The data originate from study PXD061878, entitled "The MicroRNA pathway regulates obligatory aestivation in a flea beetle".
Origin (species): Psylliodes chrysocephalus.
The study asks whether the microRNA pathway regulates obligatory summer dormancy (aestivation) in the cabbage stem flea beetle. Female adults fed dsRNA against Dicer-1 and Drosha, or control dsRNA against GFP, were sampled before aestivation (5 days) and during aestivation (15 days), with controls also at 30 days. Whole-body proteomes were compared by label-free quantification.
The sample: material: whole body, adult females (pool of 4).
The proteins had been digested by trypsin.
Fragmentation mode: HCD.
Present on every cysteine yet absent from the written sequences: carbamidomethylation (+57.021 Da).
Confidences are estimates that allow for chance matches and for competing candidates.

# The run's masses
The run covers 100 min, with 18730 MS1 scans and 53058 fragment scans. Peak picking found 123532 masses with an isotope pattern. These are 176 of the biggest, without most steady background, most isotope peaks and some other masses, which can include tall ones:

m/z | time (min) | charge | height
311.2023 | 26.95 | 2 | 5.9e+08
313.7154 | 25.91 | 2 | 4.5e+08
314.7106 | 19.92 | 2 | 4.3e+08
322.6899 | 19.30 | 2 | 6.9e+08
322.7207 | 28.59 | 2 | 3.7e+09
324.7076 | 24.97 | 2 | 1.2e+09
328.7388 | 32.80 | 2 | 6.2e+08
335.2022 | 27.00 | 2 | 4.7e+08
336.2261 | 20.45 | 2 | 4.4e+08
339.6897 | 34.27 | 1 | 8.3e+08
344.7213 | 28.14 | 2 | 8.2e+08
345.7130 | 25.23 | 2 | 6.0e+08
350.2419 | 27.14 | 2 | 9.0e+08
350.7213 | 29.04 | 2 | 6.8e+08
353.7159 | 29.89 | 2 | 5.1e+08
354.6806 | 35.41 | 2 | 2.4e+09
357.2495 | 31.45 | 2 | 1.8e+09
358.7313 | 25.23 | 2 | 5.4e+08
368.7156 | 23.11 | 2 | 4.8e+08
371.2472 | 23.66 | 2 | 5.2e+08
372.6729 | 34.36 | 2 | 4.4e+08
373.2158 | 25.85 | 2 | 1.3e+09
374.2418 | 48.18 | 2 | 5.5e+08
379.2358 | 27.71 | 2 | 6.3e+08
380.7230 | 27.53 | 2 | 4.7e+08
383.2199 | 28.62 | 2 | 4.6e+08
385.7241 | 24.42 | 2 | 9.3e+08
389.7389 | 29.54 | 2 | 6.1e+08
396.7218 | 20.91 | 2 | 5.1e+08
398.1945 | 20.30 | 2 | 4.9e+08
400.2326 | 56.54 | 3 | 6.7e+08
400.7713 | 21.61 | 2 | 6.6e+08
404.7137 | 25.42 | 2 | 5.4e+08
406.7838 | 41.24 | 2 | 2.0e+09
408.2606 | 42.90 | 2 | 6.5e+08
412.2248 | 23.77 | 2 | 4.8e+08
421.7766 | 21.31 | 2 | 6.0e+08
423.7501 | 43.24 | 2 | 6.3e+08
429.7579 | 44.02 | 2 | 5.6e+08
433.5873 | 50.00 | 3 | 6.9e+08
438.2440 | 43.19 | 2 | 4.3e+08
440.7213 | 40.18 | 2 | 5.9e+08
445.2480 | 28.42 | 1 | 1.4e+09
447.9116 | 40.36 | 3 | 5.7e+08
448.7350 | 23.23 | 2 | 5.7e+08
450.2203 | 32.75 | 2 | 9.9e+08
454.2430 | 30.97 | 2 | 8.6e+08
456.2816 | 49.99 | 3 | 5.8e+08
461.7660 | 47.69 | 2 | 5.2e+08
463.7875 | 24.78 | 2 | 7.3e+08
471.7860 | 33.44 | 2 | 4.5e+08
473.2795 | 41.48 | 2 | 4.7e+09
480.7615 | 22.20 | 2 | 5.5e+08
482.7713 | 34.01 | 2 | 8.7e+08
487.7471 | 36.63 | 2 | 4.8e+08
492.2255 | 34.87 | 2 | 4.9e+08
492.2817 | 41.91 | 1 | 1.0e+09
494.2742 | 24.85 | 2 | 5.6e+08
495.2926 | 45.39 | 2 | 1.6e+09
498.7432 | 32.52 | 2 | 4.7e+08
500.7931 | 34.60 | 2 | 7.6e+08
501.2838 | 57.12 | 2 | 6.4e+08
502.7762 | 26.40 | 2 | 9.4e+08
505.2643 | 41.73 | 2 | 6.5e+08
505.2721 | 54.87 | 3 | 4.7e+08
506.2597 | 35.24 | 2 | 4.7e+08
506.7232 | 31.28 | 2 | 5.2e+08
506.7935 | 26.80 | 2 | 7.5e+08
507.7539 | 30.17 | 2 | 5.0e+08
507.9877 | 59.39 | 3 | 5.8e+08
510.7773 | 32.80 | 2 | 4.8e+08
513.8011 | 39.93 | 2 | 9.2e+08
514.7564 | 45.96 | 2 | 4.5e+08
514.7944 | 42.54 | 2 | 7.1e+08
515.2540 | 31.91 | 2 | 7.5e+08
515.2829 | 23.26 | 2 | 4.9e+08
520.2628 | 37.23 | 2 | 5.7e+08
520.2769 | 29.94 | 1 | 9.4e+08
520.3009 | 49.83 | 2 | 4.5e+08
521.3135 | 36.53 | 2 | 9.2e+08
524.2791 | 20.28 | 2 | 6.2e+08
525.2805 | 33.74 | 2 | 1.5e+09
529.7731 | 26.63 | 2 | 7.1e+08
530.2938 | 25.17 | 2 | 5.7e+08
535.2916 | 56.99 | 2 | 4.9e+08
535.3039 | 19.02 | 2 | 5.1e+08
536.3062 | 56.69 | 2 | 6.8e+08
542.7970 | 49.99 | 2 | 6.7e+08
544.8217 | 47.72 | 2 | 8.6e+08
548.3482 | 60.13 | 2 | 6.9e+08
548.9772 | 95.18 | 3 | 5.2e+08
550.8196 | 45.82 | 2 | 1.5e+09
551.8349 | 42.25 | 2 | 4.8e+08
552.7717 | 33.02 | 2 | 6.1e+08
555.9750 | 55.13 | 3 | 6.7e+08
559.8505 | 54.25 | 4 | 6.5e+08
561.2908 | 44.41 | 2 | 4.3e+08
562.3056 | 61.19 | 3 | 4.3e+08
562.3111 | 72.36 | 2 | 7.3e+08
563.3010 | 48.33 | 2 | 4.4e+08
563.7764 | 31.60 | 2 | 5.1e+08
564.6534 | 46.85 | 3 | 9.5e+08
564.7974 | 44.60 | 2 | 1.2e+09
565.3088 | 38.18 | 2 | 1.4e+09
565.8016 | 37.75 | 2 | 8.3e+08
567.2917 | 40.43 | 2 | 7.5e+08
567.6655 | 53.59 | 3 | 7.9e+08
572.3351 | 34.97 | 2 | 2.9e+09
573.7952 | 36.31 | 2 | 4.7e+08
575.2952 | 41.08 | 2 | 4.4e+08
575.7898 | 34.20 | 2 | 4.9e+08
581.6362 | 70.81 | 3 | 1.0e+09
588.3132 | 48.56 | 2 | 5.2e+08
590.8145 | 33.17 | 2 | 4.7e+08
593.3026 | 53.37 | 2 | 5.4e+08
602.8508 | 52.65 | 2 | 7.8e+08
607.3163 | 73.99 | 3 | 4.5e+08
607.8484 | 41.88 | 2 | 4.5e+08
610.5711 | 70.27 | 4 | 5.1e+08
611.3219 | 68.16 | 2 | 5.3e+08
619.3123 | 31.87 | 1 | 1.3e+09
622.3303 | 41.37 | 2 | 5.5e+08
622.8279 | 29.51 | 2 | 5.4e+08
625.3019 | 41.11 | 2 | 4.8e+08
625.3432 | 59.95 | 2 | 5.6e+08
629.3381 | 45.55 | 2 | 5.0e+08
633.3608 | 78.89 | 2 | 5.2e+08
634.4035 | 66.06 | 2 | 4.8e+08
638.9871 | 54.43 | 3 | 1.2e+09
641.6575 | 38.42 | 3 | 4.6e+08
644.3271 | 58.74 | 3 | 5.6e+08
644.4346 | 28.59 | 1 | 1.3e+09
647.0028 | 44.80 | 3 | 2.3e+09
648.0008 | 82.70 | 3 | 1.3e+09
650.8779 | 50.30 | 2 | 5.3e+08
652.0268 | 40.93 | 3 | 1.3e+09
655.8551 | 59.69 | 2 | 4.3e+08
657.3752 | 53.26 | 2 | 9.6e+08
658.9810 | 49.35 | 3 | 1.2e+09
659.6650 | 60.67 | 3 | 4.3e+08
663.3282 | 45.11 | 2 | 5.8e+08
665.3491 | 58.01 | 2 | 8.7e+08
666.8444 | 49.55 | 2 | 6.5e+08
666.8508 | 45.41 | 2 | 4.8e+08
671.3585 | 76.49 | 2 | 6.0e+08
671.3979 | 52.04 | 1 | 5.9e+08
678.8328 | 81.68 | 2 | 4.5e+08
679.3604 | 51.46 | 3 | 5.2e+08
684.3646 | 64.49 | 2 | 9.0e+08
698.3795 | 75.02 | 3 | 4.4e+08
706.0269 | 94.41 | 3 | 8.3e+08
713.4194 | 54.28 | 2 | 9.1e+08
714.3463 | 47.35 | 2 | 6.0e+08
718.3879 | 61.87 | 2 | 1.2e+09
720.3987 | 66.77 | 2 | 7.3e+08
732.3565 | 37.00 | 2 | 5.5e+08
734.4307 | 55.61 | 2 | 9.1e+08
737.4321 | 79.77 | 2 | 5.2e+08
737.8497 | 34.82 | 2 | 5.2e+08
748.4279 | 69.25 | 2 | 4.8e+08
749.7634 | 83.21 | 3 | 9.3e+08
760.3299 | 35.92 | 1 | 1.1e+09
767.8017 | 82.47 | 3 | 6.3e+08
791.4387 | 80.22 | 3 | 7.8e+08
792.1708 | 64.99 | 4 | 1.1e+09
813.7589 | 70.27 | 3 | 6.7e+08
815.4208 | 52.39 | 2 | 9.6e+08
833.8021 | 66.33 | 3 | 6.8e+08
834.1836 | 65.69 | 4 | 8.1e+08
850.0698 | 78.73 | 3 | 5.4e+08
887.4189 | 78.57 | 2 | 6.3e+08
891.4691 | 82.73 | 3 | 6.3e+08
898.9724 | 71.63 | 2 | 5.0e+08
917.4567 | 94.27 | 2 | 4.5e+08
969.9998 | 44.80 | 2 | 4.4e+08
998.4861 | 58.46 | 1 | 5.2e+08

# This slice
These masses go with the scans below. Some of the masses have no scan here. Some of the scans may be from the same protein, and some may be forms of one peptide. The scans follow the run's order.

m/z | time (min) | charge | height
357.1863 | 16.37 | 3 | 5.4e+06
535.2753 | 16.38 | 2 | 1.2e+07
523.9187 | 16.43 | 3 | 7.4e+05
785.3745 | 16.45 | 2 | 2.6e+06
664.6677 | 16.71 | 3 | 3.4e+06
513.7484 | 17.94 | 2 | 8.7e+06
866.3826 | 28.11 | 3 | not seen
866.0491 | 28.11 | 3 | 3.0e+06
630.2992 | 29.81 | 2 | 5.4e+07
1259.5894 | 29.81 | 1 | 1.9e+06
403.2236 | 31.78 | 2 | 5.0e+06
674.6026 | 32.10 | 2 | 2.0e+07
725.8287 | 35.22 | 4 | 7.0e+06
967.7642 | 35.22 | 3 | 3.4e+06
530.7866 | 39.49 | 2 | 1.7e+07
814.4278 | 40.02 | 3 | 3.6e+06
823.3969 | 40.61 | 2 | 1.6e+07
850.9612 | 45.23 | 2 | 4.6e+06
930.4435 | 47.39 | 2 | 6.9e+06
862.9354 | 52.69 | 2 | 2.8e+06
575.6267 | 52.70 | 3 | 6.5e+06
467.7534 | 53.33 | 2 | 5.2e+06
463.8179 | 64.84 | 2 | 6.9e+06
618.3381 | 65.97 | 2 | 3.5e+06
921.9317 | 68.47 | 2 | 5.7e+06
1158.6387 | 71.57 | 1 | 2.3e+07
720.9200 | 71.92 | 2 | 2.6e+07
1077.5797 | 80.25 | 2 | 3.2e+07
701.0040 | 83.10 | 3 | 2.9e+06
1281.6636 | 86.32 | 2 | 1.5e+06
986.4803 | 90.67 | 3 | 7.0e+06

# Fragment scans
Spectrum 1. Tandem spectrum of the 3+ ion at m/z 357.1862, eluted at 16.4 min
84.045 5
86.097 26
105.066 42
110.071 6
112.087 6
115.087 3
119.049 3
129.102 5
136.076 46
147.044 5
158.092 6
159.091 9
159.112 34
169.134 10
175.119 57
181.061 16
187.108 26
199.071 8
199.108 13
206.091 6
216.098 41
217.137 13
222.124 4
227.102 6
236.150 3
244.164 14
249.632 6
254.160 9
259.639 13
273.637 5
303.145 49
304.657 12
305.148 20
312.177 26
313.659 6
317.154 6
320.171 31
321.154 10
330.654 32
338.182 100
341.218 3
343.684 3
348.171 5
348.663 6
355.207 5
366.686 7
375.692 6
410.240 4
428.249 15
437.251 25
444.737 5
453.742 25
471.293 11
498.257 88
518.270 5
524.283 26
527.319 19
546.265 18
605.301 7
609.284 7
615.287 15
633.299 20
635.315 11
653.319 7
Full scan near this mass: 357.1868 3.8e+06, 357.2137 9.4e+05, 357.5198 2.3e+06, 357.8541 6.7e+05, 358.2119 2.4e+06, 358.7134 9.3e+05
ID: YRPESVYR - 99%
Matched peaks:
338.18  y2
175.12  y1
303.15  b2-NH3
136.08  imm Y
159.11  internal SV-CO
320.17  b2
187.11  internal SV
524.28  y4
437.25  y3
453.74  y7 2+
633.30  b5
546.27  b4
615.29  b5-H2O
199.11  internal PE-CO
635.32  y5-H2O
321.15  y2-NH3
254.16  internal RP
653.32  y5
366.69  b6 2+
605.30  a5
375.69  y6 2+
227.10  internal PE
317.15  b5 2+
158.09  y1-NH3
112.09  imm R-NH3
84.05  imm E-H2O
444.74  y7-H2O 2+
518.27  a4
273.64  b4 2+

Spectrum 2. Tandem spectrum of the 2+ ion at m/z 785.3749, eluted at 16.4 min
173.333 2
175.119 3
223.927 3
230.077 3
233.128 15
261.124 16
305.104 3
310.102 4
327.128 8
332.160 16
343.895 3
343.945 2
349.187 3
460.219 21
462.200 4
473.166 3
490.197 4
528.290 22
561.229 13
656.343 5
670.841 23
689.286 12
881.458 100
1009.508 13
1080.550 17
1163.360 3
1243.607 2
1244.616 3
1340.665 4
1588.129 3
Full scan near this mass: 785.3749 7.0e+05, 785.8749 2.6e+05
ID: NDPYAQPQQPQQR - 99%
Matched peaks:
881.46  y7
670.84  y11 2+
528.29  y4
460.22  internal PYAQ
1080.55  y9
332.16  internal PYA
261.12  internal PY
233.13  internal PY-CO
1009.51  y8
561.23  b5
689.29  b6
327.13  b3
656.34  y5
462.20  a4
490.20  b4
310.10  b3-NH3
1340.67  y11
175.12  y1
230.08  b2
473.17  b4-NH3
1244.62  y10 isotope
1243.61  y10

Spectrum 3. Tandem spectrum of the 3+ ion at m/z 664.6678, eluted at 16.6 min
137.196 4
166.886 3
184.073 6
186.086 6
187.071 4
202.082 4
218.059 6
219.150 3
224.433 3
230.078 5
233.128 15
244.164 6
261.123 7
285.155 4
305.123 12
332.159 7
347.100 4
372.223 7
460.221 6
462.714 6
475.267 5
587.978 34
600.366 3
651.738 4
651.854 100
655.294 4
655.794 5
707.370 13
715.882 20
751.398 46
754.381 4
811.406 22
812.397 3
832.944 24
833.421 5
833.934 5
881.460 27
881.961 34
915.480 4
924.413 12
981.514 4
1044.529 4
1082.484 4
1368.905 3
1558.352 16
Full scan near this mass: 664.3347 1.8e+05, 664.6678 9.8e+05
ID: NDPYAQPQQPQQRPAPR picked at isotope +1 - 90%
Matched peaks:
651.85  y11 2+
751.40  y13 2+
881.96  y15 2+ isotope
587.98  y15 3+
881.46  y15 2+
832.94  y14 2+
715.88  y12 2+
233.13  internal PY-CO
707.37  y12-NH3 2+
261.12  internal PY
332.16  internal PYA
460.22  internal PYAQ
230.08  b2
475.27  y8 2+
202.08  a2

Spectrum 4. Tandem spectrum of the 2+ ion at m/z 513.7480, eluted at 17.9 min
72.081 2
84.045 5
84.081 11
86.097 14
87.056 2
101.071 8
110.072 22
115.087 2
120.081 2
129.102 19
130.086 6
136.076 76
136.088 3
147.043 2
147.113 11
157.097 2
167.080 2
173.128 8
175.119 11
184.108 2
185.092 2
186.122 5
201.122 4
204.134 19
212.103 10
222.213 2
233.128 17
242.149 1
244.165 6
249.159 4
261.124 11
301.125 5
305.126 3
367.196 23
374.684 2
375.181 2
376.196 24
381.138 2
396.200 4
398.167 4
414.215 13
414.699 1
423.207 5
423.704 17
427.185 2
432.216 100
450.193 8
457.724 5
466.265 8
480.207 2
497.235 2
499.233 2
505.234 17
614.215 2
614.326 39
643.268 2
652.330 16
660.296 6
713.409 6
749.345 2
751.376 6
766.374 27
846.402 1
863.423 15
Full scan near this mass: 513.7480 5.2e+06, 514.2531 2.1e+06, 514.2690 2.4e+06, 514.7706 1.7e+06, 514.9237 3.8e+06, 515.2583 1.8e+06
ID: YPNGEVYGK - 99%
Matched peaks:
432.22  y8 2+
136.08  imm Y
766.37  y7
367.20  y3
129.10  y1-H2O
204.13  y2
233.13  a2
505.23  precursor-NH3 2+
423.70  y8-NH3 2+
652.33  y6
863.42  y8
261.12  b2
84.08  imm K-NH3
147.11  y1
212.10  internal PN
466.27  y4
130.09  y1-NH3
660.30  b6
186.12  y2-H2O
84.05  imm E-H2O
423.21  y8-H2O 2+
398.17  internal PNGE
497.24  internal PNGEV
72.08  imm V
749.35  y7-NH3
87.06  imm N
184.11  internal PN-CO
643.27  b6-NH3
374.68  y7-H2O 2+
846.40  y8-NH3

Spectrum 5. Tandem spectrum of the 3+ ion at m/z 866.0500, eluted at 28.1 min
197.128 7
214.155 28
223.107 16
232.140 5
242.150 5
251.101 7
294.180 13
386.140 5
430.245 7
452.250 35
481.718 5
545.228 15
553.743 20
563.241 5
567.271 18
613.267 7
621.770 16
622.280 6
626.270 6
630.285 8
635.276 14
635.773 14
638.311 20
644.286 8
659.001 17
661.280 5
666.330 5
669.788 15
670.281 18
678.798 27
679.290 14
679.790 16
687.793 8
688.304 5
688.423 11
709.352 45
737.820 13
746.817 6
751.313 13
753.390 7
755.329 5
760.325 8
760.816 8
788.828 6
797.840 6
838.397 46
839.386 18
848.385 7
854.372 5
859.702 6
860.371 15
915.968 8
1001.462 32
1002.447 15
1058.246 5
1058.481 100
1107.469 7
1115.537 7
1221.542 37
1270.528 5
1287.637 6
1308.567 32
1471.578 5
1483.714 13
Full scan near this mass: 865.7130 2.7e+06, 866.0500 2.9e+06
ID: QIDKHNEDGSYSYGYEAADGTFK picked at isotope +1 - 99%
Matched peaks:
1058.48  y10
838.40  y8
709.35  y7
1221.54  y11
452.25  y4
1308.57  y12
1001.46  y9
214.16  a2
678.80  b12-H2O 2+
638.31  y6
553.74  b10-H2O 2+
567.27  y5
679.79  b12-NH3 2+ isotope
223.11  internal SY-CO
635.77  b11-NH3 2+
635.28  b11-H2O 2+
679.29  b12-NH3 2+
294.18  y2
760.82  b13-NH3 2+
687.79  b12 2+
760.33  b13-H2O 2+
644.29  b11 2+
848.39  b7-NH3
251.10  internal SY
1107.47  b10-NH3
788.83  b14-H2O 2+
797.84  b14 2+
859.70  precursor-H2O 3+
242.15  b2
1270.53  b11-NH3
481.72  b8-H2O 2+

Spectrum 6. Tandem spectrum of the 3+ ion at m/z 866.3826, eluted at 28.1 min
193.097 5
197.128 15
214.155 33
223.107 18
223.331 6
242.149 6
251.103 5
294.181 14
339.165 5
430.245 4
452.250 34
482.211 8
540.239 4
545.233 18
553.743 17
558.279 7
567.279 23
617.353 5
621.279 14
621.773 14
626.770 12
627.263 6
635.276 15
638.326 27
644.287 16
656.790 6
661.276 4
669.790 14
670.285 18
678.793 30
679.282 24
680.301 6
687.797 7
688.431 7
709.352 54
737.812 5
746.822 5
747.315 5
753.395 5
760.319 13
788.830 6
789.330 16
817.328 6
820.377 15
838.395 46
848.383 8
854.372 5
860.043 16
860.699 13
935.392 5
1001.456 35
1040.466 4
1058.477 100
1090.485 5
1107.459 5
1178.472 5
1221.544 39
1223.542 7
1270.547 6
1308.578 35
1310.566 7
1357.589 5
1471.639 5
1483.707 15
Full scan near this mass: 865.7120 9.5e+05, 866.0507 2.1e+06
ID: QIDKHNEDGSYSYGYEAADGTFK picked at isotope +2 - 99%
Matched peaks:
1058.48  y10
709.35  y7
838.40  y8
1221.54  y11
1308.58  y12
1001.46  y9
452.25  y4
214.16  a2
678.79  b12-H2O 2+
679.28  b12-NH3 2+
567.28  y5
223.11  internal SY-CO
553.74  b10-H2O 2+
860.04  precursor-NH3 3+
644.29  b11 2+
789.33  b14-NH3 2+
635.28  b11-H2O 2+
820.38  y8-H2O
294.18  y2
760.32  b13-H2O 2+
482.21  b8-NH3 2+
848.38  b7-NH3
687.80  b12 2+
242.15  b2
788.83  b14-H2O 2+
1270.55  b11-NH3
935.39  b16-NH3 2+
1107.46  b10-NH3
251.10  internal SY
339.17  b3-H2O
1471.64  y13
1040.47  y10-H2O

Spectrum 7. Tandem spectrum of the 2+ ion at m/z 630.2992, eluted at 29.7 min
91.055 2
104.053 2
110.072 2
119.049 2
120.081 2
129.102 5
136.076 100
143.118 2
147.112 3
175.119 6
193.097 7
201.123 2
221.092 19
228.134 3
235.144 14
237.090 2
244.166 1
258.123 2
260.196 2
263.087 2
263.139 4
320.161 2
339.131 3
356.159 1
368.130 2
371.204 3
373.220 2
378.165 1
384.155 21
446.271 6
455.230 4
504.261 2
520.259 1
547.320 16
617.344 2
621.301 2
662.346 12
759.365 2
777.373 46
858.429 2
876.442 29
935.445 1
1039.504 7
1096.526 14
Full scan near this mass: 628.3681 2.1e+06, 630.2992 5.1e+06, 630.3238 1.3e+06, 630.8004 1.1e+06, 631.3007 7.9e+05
ID: YGYVDDTGTLR - 99%
Matched peaks:
136.08  imm Y
777.37  y7
876.44  y8
384.16  b3
221.09  b2
547.32  y5
1096.53  y10
235.14  internal YV-CO
662.35  y6
1039.50  y9
193.10  a2
175.12  y1
446.27  y4
263.14  internal YV
320.16  internal GYV
759.37  y7-H2O
858.43  y8-H2O
356.16  a3
378.17  internal YVD
520.26  y9 2+

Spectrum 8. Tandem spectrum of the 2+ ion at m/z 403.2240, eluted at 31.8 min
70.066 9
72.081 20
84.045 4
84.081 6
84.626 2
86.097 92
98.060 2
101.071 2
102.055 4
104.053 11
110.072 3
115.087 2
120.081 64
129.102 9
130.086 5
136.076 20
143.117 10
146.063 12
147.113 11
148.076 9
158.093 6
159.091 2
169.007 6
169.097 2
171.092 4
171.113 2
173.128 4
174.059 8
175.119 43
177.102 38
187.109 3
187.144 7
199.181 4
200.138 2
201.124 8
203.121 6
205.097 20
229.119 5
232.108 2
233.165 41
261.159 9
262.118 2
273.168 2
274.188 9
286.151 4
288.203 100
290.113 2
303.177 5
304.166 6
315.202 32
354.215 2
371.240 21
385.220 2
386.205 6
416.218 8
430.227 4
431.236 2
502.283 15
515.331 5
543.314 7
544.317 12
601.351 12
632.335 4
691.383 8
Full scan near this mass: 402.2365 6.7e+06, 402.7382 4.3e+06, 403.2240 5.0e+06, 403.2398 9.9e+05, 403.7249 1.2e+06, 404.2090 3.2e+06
ID: GFVMPVR - 85%; another sequence or form - 15%
Matched peaks:
120.08  imm F
175.12  y1
177.10  a2
371.24  y3
72.08  imm V
205.10  b2
502.28  y4
601.35  y5
104.05  imm M
274.19  y2
70.07  imm P
304.17  b3
158.09  y1-NH3
286.15  b3-H2O
354.22  y3-NH3

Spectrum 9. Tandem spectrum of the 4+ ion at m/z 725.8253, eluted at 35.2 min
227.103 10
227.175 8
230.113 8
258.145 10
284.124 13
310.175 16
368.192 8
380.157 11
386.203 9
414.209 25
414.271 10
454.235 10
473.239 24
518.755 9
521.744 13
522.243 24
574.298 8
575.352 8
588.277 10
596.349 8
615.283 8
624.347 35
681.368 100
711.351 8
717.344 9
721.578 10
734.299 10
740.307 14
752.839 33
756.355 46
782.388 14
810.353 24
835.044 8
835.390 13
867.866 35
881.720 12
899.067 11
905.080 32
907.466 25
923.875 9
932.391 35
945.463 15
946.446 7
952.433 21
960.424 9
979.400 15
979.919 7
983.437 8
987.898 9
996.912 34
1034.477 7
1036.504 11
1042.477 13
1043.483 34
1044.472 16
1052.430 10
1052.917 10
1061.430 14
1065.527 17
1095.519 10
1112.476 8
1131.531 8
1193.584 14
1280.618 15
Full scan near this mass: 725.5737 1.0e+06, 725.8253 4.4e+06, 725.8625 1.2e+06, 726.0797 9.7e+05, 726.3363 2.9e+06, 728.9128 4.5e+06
ID: DAARPLGPEEEDDGQYREDPADYYK picked at isotope +1 - 99%
Matched peaks:
681.37  b7
756.36  y6
932.39  y15 2+
624.35  b6
867.87  y14 2+
996.91  y16 2+
752.84  y12 2+
905.08  y23 3+
414.21  b4
907.47  b9
473.24  y3
810.35  y13 2+
310.18  y2
1061.43  y17 2+
740.31  y18 3+
284.12  internal GPE
1036.50  b10
1052.43  y17-H2O 2+
227.10  internal PE
454.24  b9 2+
1052.92  y17-NH3 2+
518.76  b10 2+
923.88  y15-NH3 2+
987.90  y16-H2O 2+
596.35  a6
230.11  a3
1112.48  b20-NH3 2+

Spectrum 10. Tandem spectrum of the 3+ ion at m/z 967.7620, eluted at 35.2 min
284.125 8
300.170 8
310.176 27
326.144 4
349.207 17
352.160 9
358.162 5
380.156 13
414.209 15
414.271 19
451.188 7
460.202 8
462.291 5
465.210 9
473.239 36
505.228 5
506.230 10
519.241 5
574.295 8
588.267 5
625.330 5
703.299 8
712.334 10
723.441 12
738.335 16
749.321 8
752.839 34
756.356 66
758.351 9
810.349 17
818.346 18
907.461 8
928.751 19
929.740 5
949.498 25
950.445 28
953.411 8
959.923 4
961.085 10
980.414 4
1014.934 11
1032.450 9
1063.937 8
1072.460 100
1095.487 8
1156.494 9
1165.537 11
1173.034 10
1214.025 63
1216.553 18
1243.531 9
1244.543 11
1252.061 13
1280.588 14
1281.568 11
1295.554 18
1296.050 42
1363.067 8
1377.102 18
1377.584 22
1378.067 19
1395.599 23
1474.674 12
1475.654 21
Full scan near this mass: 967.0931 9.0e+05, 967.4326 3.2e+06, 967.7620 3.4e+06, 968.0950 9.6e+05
ID: DAARPLGPEEEDDGQYREDPADYYK picked at isotope +2 - 99%
Matched peaks:
1072.46  b19 2+
756.36  y6
1214.03  b22 2+
1296.05  b23 2+ isotope
473.24  y3
752.84  y12 2+
310.18  y2
1395.60  b13
1377.58  b13-H2O
928.75  y24 3+
1295.55  b23 2+
810.35  y13 2+
414.21  b4
1280.59  b12
1165.54  b11
961.09  precursor-H2O 3+
1156.49  b21 2+
1243.53  y21 2+
907.46  b9
284.13  internal GPE
1063.94  b19-NH3 2+
588.27  y4

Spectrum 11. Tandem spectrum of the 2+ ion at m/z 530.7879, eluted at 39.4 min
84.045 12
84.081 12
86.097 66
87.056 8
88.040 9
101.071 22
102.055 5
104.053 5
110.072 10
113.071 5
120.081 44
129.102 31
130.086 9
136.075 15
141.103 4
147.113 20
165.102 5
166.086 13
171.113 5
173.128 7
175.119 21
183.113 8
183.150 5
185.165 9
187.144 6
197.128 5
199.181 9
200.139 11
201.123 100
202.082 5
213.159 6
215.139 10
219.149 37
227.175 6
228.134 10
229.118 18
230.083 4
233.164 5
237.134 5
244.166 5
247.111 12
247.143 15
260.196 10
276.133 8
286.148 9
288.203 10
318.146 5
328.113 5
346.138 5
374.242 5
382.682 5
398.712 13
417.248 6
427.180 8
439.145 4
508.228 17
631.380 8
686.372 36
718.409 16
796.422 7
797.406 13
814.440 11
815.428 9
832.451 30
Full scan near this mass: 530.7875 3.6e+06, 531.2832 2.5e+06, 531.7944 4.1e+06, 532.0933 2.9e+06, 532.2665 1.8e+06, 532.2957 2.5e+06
ID: VFQPDDVLK - 99%
Matched peaks:
86.10  imm L/I
120.08  imm F
219.15  a2
686.37  y6
129.10  y1-H2O
101.07  imm Q
147.11  y1
247.14  b2
797.41  y7-NH3
398.71  y7-H2O 2+
84.08  imm K-NH3
84.05  imm Q-NH3
260.20  y2
88.04  imm D
130.09  y1-NH3
427.18  internal PDDV
796.42  y7-H2O
328.11  internal PDD

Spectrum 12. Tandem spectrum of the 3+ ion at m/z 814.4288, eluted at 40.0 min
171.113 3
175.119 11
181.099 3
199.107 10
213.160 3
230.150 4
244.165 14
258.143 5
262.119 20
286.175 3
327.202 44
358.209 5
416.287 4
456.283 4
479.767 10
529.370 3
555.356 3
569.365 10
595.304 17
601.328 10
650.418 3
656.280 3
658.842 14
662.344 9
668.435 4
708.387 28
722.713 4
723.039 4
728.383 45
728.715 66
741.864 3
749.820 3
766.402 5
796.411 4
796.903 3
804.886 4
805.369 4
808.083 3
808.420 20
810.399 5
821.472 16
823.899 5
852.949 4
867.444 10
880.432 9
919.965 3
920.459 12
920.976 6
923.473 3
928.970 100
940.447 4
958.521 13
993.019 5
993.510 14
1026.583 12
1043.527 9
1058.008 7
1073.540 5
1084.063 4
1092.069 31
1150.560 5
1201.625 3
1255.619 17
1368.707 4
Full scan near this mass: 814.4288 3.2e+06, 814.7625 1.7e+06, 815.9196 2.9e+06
ID: none found

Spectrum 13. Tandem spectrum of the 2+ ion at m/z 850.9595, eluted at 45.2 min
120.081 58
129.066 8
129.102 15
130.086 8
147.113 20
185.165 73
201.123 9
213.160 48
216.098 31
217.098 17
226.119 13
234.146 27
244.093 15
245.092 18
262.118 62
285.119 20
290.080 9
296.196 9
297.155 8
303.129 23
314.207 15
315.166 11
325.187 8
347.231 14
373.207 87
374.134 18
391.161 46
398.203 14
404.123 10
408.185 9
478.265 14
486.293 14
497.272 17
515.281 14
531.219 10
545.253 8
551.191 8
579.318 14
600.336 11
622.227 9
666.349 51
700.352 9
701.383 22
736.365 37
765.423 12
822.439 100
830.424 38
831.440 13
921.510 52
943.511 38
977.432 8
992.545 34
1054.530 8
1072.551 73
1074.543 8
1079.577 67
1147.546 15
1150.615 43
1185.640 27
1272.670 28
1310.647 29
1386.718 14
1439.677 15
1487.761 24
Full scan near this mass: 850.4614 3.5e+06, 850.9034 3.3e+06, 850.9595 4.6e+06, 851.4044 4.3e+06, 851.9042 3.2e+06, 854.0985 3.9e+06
ID: IVTNSIEIETNLPEK picked at isotope +1 - 99%
Matched peaks:
373.21  y3
1072.55  y9
185.17  a2
213.16  b2
830.42  y7
943.51  y8
1272.67  y11
1185.64  y10
1487.76  y13
303.13  internal TNS
701.38  y6
147.11  y1
285.12  internal TNS-H2O
497.27  b5-H2O
314.21  b3
129.10  y1-H2O
1386.72  y12
486.29  y4
515.28  b5
600.34  y5
315.17  internal VTN
296.20  b3-H2O
130.09  y1-NH3
297.16  internal VTN-H2O
325.19  internal NLP

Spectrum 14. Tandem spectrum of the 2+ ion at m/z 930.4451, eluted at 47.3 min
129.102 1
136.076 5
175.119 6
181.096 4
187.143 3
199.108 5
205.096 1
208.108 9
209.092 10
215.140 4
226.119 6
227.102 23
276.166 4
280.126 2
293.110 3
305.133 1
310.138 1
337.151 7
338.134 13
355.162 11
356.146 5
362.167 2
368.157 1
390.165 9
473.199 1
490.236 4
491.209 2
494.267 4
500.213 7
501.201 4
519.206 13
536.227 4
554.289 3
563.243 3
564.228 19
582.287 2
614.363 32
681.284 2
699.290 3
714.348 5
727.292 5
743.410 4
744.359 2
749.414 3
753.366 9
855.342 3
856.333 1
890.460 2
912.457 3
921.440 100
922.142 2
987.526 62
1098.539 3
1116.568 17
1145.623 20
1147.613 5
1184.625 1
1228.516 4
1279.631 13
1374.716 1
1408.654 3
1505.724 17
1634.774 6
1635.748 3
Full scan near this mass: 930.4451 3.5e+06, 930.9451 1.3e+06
ID: QPEPEYEPFEPQITR - 99%
Matched peaks:
921.44  precursor-H2O 2+
987.53  y8
614.36  y5
227.10  internal PE
564.23  b5-NH3
1116.57  y9
1505.72  y12
338.13  b3-NH3
519.21  internal EPEY
1279.63  y10
355.16  b3
209.09  b2-NH3
208.11  b2-H2O
390.17  internal PEY
753.37  y12 2+
337.15  b3-H2O
226.12  b2
175.12  y1
1634.77  y13
727.29  b6-NH3
136.08  imm Y
356.15  internal EPE
199.11  internal PE-CO
743.41  y6
494.27  y8 2+
276.17  y2
215.14  internal IT
1228.52  b10-H2O
563.24  b5-H2O
187.14  internal IT-CO
744.36  y12-H2O 2+
856.33  b7-NH3

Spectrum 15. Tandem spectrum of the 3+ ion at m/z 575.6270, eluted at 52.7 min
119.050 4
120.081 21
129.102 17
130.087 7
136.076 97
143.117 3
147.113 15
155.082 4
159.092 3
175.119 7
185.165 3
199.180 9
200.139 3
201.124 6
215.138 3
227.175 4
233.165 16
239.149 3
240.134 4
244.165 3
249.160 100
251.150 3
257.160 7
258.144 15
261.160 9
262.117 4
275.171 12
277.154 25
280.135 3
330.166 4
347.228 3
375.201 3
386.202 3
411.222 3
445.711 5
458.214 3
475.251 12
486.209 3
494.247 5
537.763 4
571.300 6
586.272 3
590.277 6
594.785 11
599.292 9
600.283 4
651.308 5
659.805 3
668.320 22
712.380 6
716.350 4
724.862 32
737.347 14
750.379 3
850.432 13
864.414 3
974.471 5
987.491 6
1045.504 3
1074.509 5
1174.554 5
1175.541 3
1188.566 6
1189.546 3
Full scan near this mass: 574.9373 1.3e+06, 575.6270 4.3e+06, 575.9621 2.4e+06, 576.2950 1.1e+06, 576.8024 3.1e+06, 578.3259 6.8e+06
ID: YIIFNSHLFDAEQK - 99%
Matched peaks:
249.16  a2
136.08  imm Y
724.86  y12 2+
277.15  b2
668.32  y11 2+
120.08  imm F
129.10  y1-H2O
233.17  internal IF-CO
147.11  y1
258.14  y2-NH3
737.35  y6
850.43  y7
475.25  y4
275.17  y2
594.79  y10 2+
261.16  internal IF
199.18  internal II-CO
130.09  y1-NH3
257.16  y2-H2O
987.49  y8
590.28  y5
1188.57  y10
494.25  y8 2+
716.35  y12-NH3 2+
537.76  y9 2+
227.18  internal II
262.12  internal FN
375.20  internal IFN
659.81  y11-NH3 2+
586.27  y10-NH3 2+
386.20  y3-H2O
486.21  internal FNSH
251.15  internal HL

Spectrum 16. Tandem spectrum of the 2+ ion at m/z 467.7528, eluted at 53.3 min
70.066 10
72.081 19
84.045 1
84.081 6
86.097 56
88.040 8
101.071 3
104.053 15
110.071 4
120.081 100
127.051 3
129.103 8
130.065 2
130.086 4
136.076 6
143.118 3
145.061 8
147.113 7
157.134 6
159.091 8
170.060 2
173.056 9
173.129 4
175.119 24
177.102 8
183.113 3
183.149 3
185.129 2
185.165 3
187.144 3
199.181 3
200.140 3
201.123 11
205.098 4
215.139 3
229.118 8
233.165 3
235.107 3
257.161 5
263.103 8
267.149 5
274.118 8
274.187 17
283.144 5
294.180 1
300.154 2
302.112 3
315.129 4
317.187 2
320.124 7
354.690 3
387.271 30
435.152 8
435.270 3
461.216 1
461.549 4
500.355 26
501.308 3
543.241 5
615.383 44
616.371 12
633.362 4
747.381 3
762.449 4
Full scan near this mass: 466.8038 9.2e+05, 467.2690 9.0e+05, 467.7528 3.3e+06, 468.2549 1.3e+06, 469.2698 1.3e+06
ID: DGFDIIVR - 99%
Matched peaks:
120.08  imm F
86.10  imm L/I
615.38  y5
387.27  y3
500.36  y4
175.12  y1
72.08  imm V
274.19  y2
201.12  internal DI-CO
173.06  b2
88.04  a1
229.12  internal DI
145.06  a2
435.15  b4
263.10  internal FD
177.10  internal GF-CO
320.12  b3
257.16  y2-NH3
762.45  y6
205.10  internal GF
235.11  internal FD-CO
302.11  b3-H2O

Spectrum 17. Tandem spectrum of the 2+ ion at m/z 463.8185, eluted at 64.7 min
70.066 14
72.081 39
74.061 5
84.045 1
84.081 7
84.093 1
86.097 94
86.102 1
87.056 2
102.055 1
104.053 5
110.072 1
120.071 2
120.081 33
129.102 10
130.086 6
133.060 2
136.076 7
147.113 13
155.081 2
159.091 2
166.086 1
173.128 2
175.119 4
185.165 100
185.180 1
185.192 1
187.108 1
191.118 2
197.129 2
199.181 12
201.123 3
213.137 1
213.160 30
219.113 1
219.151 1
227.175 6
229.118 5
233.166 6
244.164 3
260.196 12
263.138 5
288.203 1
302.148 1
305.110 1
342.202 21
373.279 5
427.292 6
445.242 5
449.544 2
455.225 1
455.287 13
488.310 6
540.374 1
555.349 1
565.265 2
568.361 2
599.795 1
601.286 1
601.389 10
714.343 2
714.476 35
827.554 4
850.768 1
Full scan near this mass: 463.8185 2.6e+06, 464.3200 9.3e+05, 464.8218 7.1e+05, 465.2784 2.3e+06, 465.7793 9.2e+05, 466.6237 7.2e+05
ID: VILIDILK - 99%
Matched peaks:
185.17  a2
86.10  imm L/I
72.08  imm V
714.48  y6
213.16  b2
342.20  internal LID
147.11  y1
455.29  internal ILID
260.20  y2
199.18  internal IL-CO
129.10  y1-H2O
601.39  y5
84.08  imm K-NH3
488.31  y4
227.18  internal IL
130.09  y1-NH3
373.28  y3
229.12  internal ID
827.55  y7
201.12  internal ID-CO

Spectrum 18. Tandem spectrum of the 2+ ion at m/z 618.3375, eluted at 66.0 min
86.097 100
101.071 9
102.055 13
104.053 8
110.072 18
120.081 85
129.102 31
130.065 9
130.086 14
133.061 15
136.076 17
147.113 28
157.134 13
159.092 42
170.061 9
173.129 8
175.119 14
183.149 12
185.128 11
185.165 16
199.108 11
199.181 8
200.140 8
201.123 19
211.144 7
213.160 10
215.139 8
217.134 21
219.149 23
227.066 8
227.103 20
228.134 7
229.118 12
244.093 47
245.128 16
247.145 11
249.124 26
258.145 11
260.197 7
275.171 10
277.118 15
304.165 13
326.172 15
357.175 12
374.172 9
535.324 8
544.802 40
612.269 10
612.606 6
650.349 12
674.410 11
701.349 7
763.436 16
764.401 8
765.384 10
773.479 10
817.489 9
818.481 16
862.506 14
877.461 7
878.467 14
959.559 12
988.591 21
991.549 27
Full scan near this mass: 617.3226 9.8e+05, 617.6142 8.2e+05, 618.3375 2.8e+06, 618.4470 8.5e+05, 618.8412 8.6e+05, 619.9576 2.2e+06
ID: FPEVIDFIQK - 99%
Matched peaks:
86.10  imm L/I
120.08  imm F
544.80  y9 2+
129.10  y1-H2O
147.11  y1
991.55  y8
217.13  a2
763.44  y6
245.13  b2
326.17  internal PEV
862.51  y7
130.09  y1-NH3
102.06  imm E
650.35  y5
258.15  y2-NH3
275.17  y2
374.17  b3
101.07  imm Q
535.32  y4
701.35  b6

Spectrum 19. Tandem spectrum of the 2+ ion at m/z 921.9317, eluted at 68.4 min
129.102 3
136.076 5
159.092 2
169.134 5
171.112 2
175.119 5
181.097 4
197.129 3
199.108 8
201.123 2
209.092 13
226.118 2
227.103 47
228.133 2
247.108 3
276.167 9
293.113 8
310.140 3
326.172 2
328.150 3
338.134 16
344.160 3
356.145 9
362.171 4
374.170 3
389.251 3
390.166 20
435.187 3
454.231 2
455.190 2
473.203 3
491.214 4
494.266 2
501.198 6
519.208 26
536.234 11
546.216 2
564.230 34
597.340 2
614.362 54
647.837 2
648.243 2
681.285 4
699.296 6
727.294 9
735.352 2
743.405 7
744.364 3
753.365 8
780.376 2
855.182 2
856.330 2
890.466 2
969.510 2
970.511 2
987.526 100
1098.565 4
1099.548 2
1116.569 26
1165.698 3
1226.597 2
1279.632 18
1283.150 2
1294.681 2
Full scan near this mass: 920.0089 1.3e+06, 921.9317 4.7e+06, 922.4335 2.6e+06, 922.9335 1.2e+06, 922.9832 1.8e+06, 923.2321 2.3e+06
Against scan 14, the neutral mass is about 17.03 Da lighter. Shared peaks include scan 14's y2, y5, y6, y8, y8 2+, y9, y10 and y12 2+. Moved by the same mass: that scan's b2 to 209.09, b3 to 338.13.
ID: (pyro)-QPEPEYEPFEPQITR - 99%
Matched peaks:
987.53  y8
614.36  y5
227.10  internal PE
564.23  b5
1116.57  y9
519.21  internal EPEY
390.17  internal PEY
1279.63  y10
338.13  b3
209.09  b2
536.23  a5
356.15  internal EPE
276.17  y2
727.29  b6
293.11  internal EY
199.11  internal PE-CO
753.37  y12 2+
743.41  y6
699.30  a6
175.12  y1
136.08  imm Y
181.10  a2
1098.57  y9-H2O
389.25  y3
310.14  a3
744.36  y12-H2O 2+
374.17  internal EPF
435.19  b4
890.47  y7
597.34  y5-NH3
856.33  b7
1099.55  y9-NH3
546.22  b5-H2O
226.12  internal PQ
494.27  y8 2+
969.51  y8-H2O

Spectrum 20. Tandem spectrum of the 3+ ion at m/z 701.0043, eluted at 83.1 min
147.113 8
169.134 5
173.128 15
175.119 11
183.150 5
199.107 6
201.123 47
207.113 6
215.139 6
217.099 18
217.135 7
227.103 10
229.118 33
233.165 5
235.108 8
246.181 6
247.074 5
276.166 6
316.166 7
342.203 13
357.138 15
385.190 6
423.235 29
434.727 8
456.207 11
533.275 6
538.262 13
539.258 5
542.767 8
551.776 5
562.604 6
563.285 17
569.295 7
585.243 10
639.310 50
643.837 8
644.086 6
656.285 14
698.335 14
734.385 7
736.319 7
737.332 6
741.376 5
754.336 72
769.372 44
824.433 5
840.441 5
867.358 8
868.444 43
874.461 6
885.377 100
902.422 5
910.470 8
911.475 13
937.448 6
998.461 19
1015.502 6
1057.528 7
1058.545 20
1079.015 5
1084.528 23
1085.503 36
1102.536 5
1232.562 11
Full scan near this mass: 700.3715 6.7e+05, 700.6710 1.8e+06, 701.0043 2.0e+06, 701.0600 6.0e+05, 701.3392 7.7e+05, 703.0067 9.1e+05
ID: LPSGDVEAVFSIMDTDFTR picked at isotope +1 - 99%
Matched peaks:
885.38  y7
754.34  y6
639.31  y5
201.12  internal SI
769.37  b8
868.44  b9
229.12  internal VE
423.24  y3
1084.53  b11-H2O
998.46  y8
217.10  internal FS-H2O
173.13  internal SI-CO
357.14  internal PSGD
698.34  b7
538.26  y4
456.21  internal PSGDV
1232.56  y10
175.12  y1
867.36  y7-H2O
235.11  internal FS
736.32  y6-H2O
569.30  b6
207.11  internal FS-CO
1015.50  b10
276.17  y2
183.15  a2
247.07  internal MD
840.44  a9
741.38  a8
1102.54  b11

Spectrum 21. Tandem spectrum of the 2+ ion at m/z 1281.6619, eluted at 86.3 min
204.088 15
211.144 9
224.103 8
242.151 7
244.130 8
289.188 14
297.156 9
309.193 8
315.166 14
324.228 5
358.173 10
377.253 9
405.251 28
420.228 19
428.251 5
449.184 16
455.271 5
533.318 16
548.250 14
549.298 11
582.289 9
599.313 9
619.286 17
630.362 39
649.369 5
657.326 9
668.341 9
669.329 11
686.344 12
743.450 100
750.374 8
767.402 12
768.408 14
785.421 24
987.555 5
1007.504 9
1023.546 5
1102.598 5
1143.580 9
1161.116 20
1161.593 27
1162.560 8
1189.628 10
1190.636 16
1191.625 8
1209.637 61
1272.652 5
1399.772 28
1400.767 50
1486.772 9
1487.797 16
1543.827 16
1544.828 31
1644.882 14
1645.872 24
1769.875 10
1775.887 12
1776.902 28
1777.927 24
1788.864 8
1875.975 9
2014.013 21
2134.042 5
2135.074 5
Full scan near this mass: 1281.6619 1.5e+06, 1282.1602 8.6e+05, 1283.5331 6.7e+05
ID: GSPPPIPFPNAVYFEGYVPSWLK - 65%; another sequence or form - 35%
Matched peaks:
1209.64  y21 2+
630.36  y5
405.25  internal PPPI
2014.01  y17
1161.12  y20 2+
533.32  y4
686.34  y11-NH3 2+
549.30  b6
1769.88  y15
1007.50  y17 2+
224.10  b3-H2O
649.37  internal PPPIPF
1272.65  precursor-H2O 2+

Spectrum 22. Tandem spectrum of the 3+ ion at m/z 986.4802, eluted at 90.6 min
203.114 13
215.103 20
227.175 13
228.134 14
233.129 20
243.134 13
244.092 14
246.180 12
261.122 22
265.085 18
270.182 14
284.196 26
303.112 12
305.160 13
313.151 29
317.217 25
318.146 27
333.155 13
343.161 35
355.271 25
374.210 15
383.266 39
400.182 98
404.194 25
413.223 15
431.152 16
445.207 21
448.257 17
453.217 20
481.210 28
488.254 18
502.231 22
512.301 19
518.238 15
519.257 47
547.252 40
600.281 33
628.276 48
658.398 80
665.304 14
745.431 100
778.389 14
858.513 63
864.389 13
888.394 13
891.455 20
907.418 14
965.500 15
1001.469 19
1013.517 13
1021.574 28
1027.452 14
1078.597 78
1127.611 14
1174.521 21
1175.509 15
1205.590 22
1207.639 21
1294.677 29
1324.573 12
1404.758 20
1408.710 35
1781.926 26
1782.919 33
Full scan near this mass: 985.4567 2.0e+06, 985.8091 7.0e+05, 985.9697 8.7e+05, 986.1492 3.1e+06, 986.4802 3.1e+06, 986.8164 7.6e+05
ID: DVQGFPGYYFPYLNSEGYLSPLMAVK picked at isotope +2 - 99%
Matched peaks:
745.43  y7
400.18  b4
658.40  y6
1078.60  y10
858.51  y8
628.28  internal PGYYF
519.26  a5
547.25  b5
343.16  b3
1408.71  y13
1782.92  y16 isotope
1294.68  y12
481.21  internal PGYY
1021.57  y9
318.15  internal PGY
1781.93  y16
317.22  y3
261.12  internal PY
1174.52  b10
1207.64  y11
233.13  internal PY-CO
891.46  y16 2+
215.10  b2
488.25  internal PYLN
448.26  y4
413.22  internal PLMA
374.21  internal PYL
1027.45  b9
228.13  internal VQ
864.39  b8
333.16  internal QGF
246.18  y2

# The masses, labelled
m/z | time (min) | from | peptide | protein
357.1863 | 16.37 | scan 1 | YRPESVYR | Cuticular protein (A0A9P0CGM0)
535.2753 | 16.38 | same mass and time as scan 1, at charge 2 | YRPESVYR | Cuticular protein (A0A9P0CGM0)
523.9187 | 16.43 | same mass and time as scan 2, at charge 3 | NDPYAQPQQPQQR | Cuticular protein (A0A9P0CGM0)
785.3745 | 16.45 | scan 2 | NDPYAQPQQPQQR | Cuticular protein (A0A9P0CGM0)
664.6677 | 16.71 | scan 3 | NDPYAQPQQPQQRPAPR picked at isotope +1 | Cuticular protein (A0A9P0CGM0)
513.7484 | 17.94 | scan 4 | YPNGEVYGK | Cuticular protein (A0A9P0CGM0)
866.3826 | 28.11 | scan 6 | QIDKHNEDGSYSYGYEAADGTFK picked at isotope +2 | Cuticular protein (A0A9P0CGM0)
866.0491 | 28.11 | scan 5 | QIDKHNEDGSYSYGYEAADGTFK picked at isotope +1 | Cuticular protein (A0A9P0CGM0)
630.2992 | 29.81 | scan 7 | YGYVDDTGTLR | Cuticular protein (A0A9P0CGM0)
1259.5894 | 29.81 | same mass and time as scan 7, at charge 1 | YGYVDDTGTLR | Cuticular protein (A0A9P0CGM0)
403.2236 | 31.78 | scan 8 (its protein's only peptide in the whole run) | GFVMPVR | Uncharacterized protein (A0A9P0GGD5) (rests on one peptide)
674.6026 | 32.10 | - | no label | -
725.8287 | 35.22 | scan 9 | DAARPLGPEEEDDGQYREDPADYYK picked at isotope +1 | Cuticular protein (A0A9P0CGM0)
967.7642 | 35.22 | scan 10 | DAARPLGPEEEDDGQYREDPADYYK picked at isotope +2 | Cuticular protein (A0A9P0CGM0)
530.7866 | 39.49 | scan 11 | VFQPDDVLK | Mitochondrial ribosomal protein L37 (A0A9P0CVY5)
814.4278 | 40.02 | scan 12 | no label | -
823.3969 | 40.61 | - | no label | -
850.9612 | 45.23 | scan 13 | IVTNSIEIETNLPEK picked at isotope +1 | Mitochondrial ribosomal protein L37 (A0A9P0CVY5)
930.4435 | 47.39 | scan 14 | QPEPEYEPFEPQITR | Cuticular protein (A0A9P0CGM0)
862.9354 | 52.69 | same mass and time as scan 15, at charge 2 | YIIFNSHLFDAEQK | Mitochondrial ribosomal protein L37 (A0A9P0CVY5)
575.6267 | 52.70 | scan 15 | YIIFNSHLFDAEQK | Mitochondrial ribosomal protein L37 (A0A9P0CVY5)
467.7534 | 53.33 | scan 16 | DGFDIIVR | PUM-HD domain-containing protein (A0A9P0GGS3)
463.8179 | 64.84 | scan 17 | VILIDILK | PUM-HD domain-containing protein (A0A9P0GGS3)
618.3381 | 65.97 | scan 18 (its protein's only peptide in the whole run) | FPEVIDFIQK | GPN-loop GTPase (A0A9P0CZA5) (rests on one peptide)
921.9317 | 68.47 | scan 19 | (pyro)-QPEPEYEPFEPQITR | Cuticular protein (A0A9P0CGM0)
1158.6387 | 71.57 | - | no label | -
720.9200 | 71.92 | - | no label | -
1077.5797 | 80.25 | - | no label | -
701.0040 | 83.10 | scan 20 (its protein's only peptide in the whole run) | LPSGDVEAVFSIMDTDFTR picked at isotope +1 | glucose-6-phosphate 1-epimerase (A0A9P0G8C8) (rests on one peptide)
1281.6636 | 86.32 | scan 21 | GSPPPIPFPNAVYFEGYVPSWLK (uncertain) | Large ribosomal subunit protein mL38 (A0A9P0CBP1), if the peptide is right
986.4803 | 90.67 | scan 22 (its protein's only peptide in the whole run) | DVQGFPGYYFPYLNSEGYLSPLMAVK picked at isotope +2 | Sodium/potassium-transporting ATPase subunit beta-2 (A0A9P0G6S6) (rests on one peptide)

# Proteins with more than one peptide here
- Scans 1, 2, 3, 4, 5, 6, 7, 9, 10, 14 and 19: 8 peptides of Cuticular protein (PSYICH_LOCUS275, A0A9P0CGM0). These scans cover residues 63-85, 90-109, 139-188 and 196-210 of its 334 residues.
- Scans 11, 13 and 15: 3 peptides of Mitochondrial ribosomal protein L37 (PSYICH_LOCUS8006, A0A9P0CVY5). These scans cover residues 44-52, 102-116 and 132-145 of its 406 residues.
- Scans 16 and 17: 2 peptides of PUM-HD domain-containing protein (PSYICH_LOCUS8521, A0A9P0GGS3). These scans cover residues 138-145 and 431-438 of its 657 residues.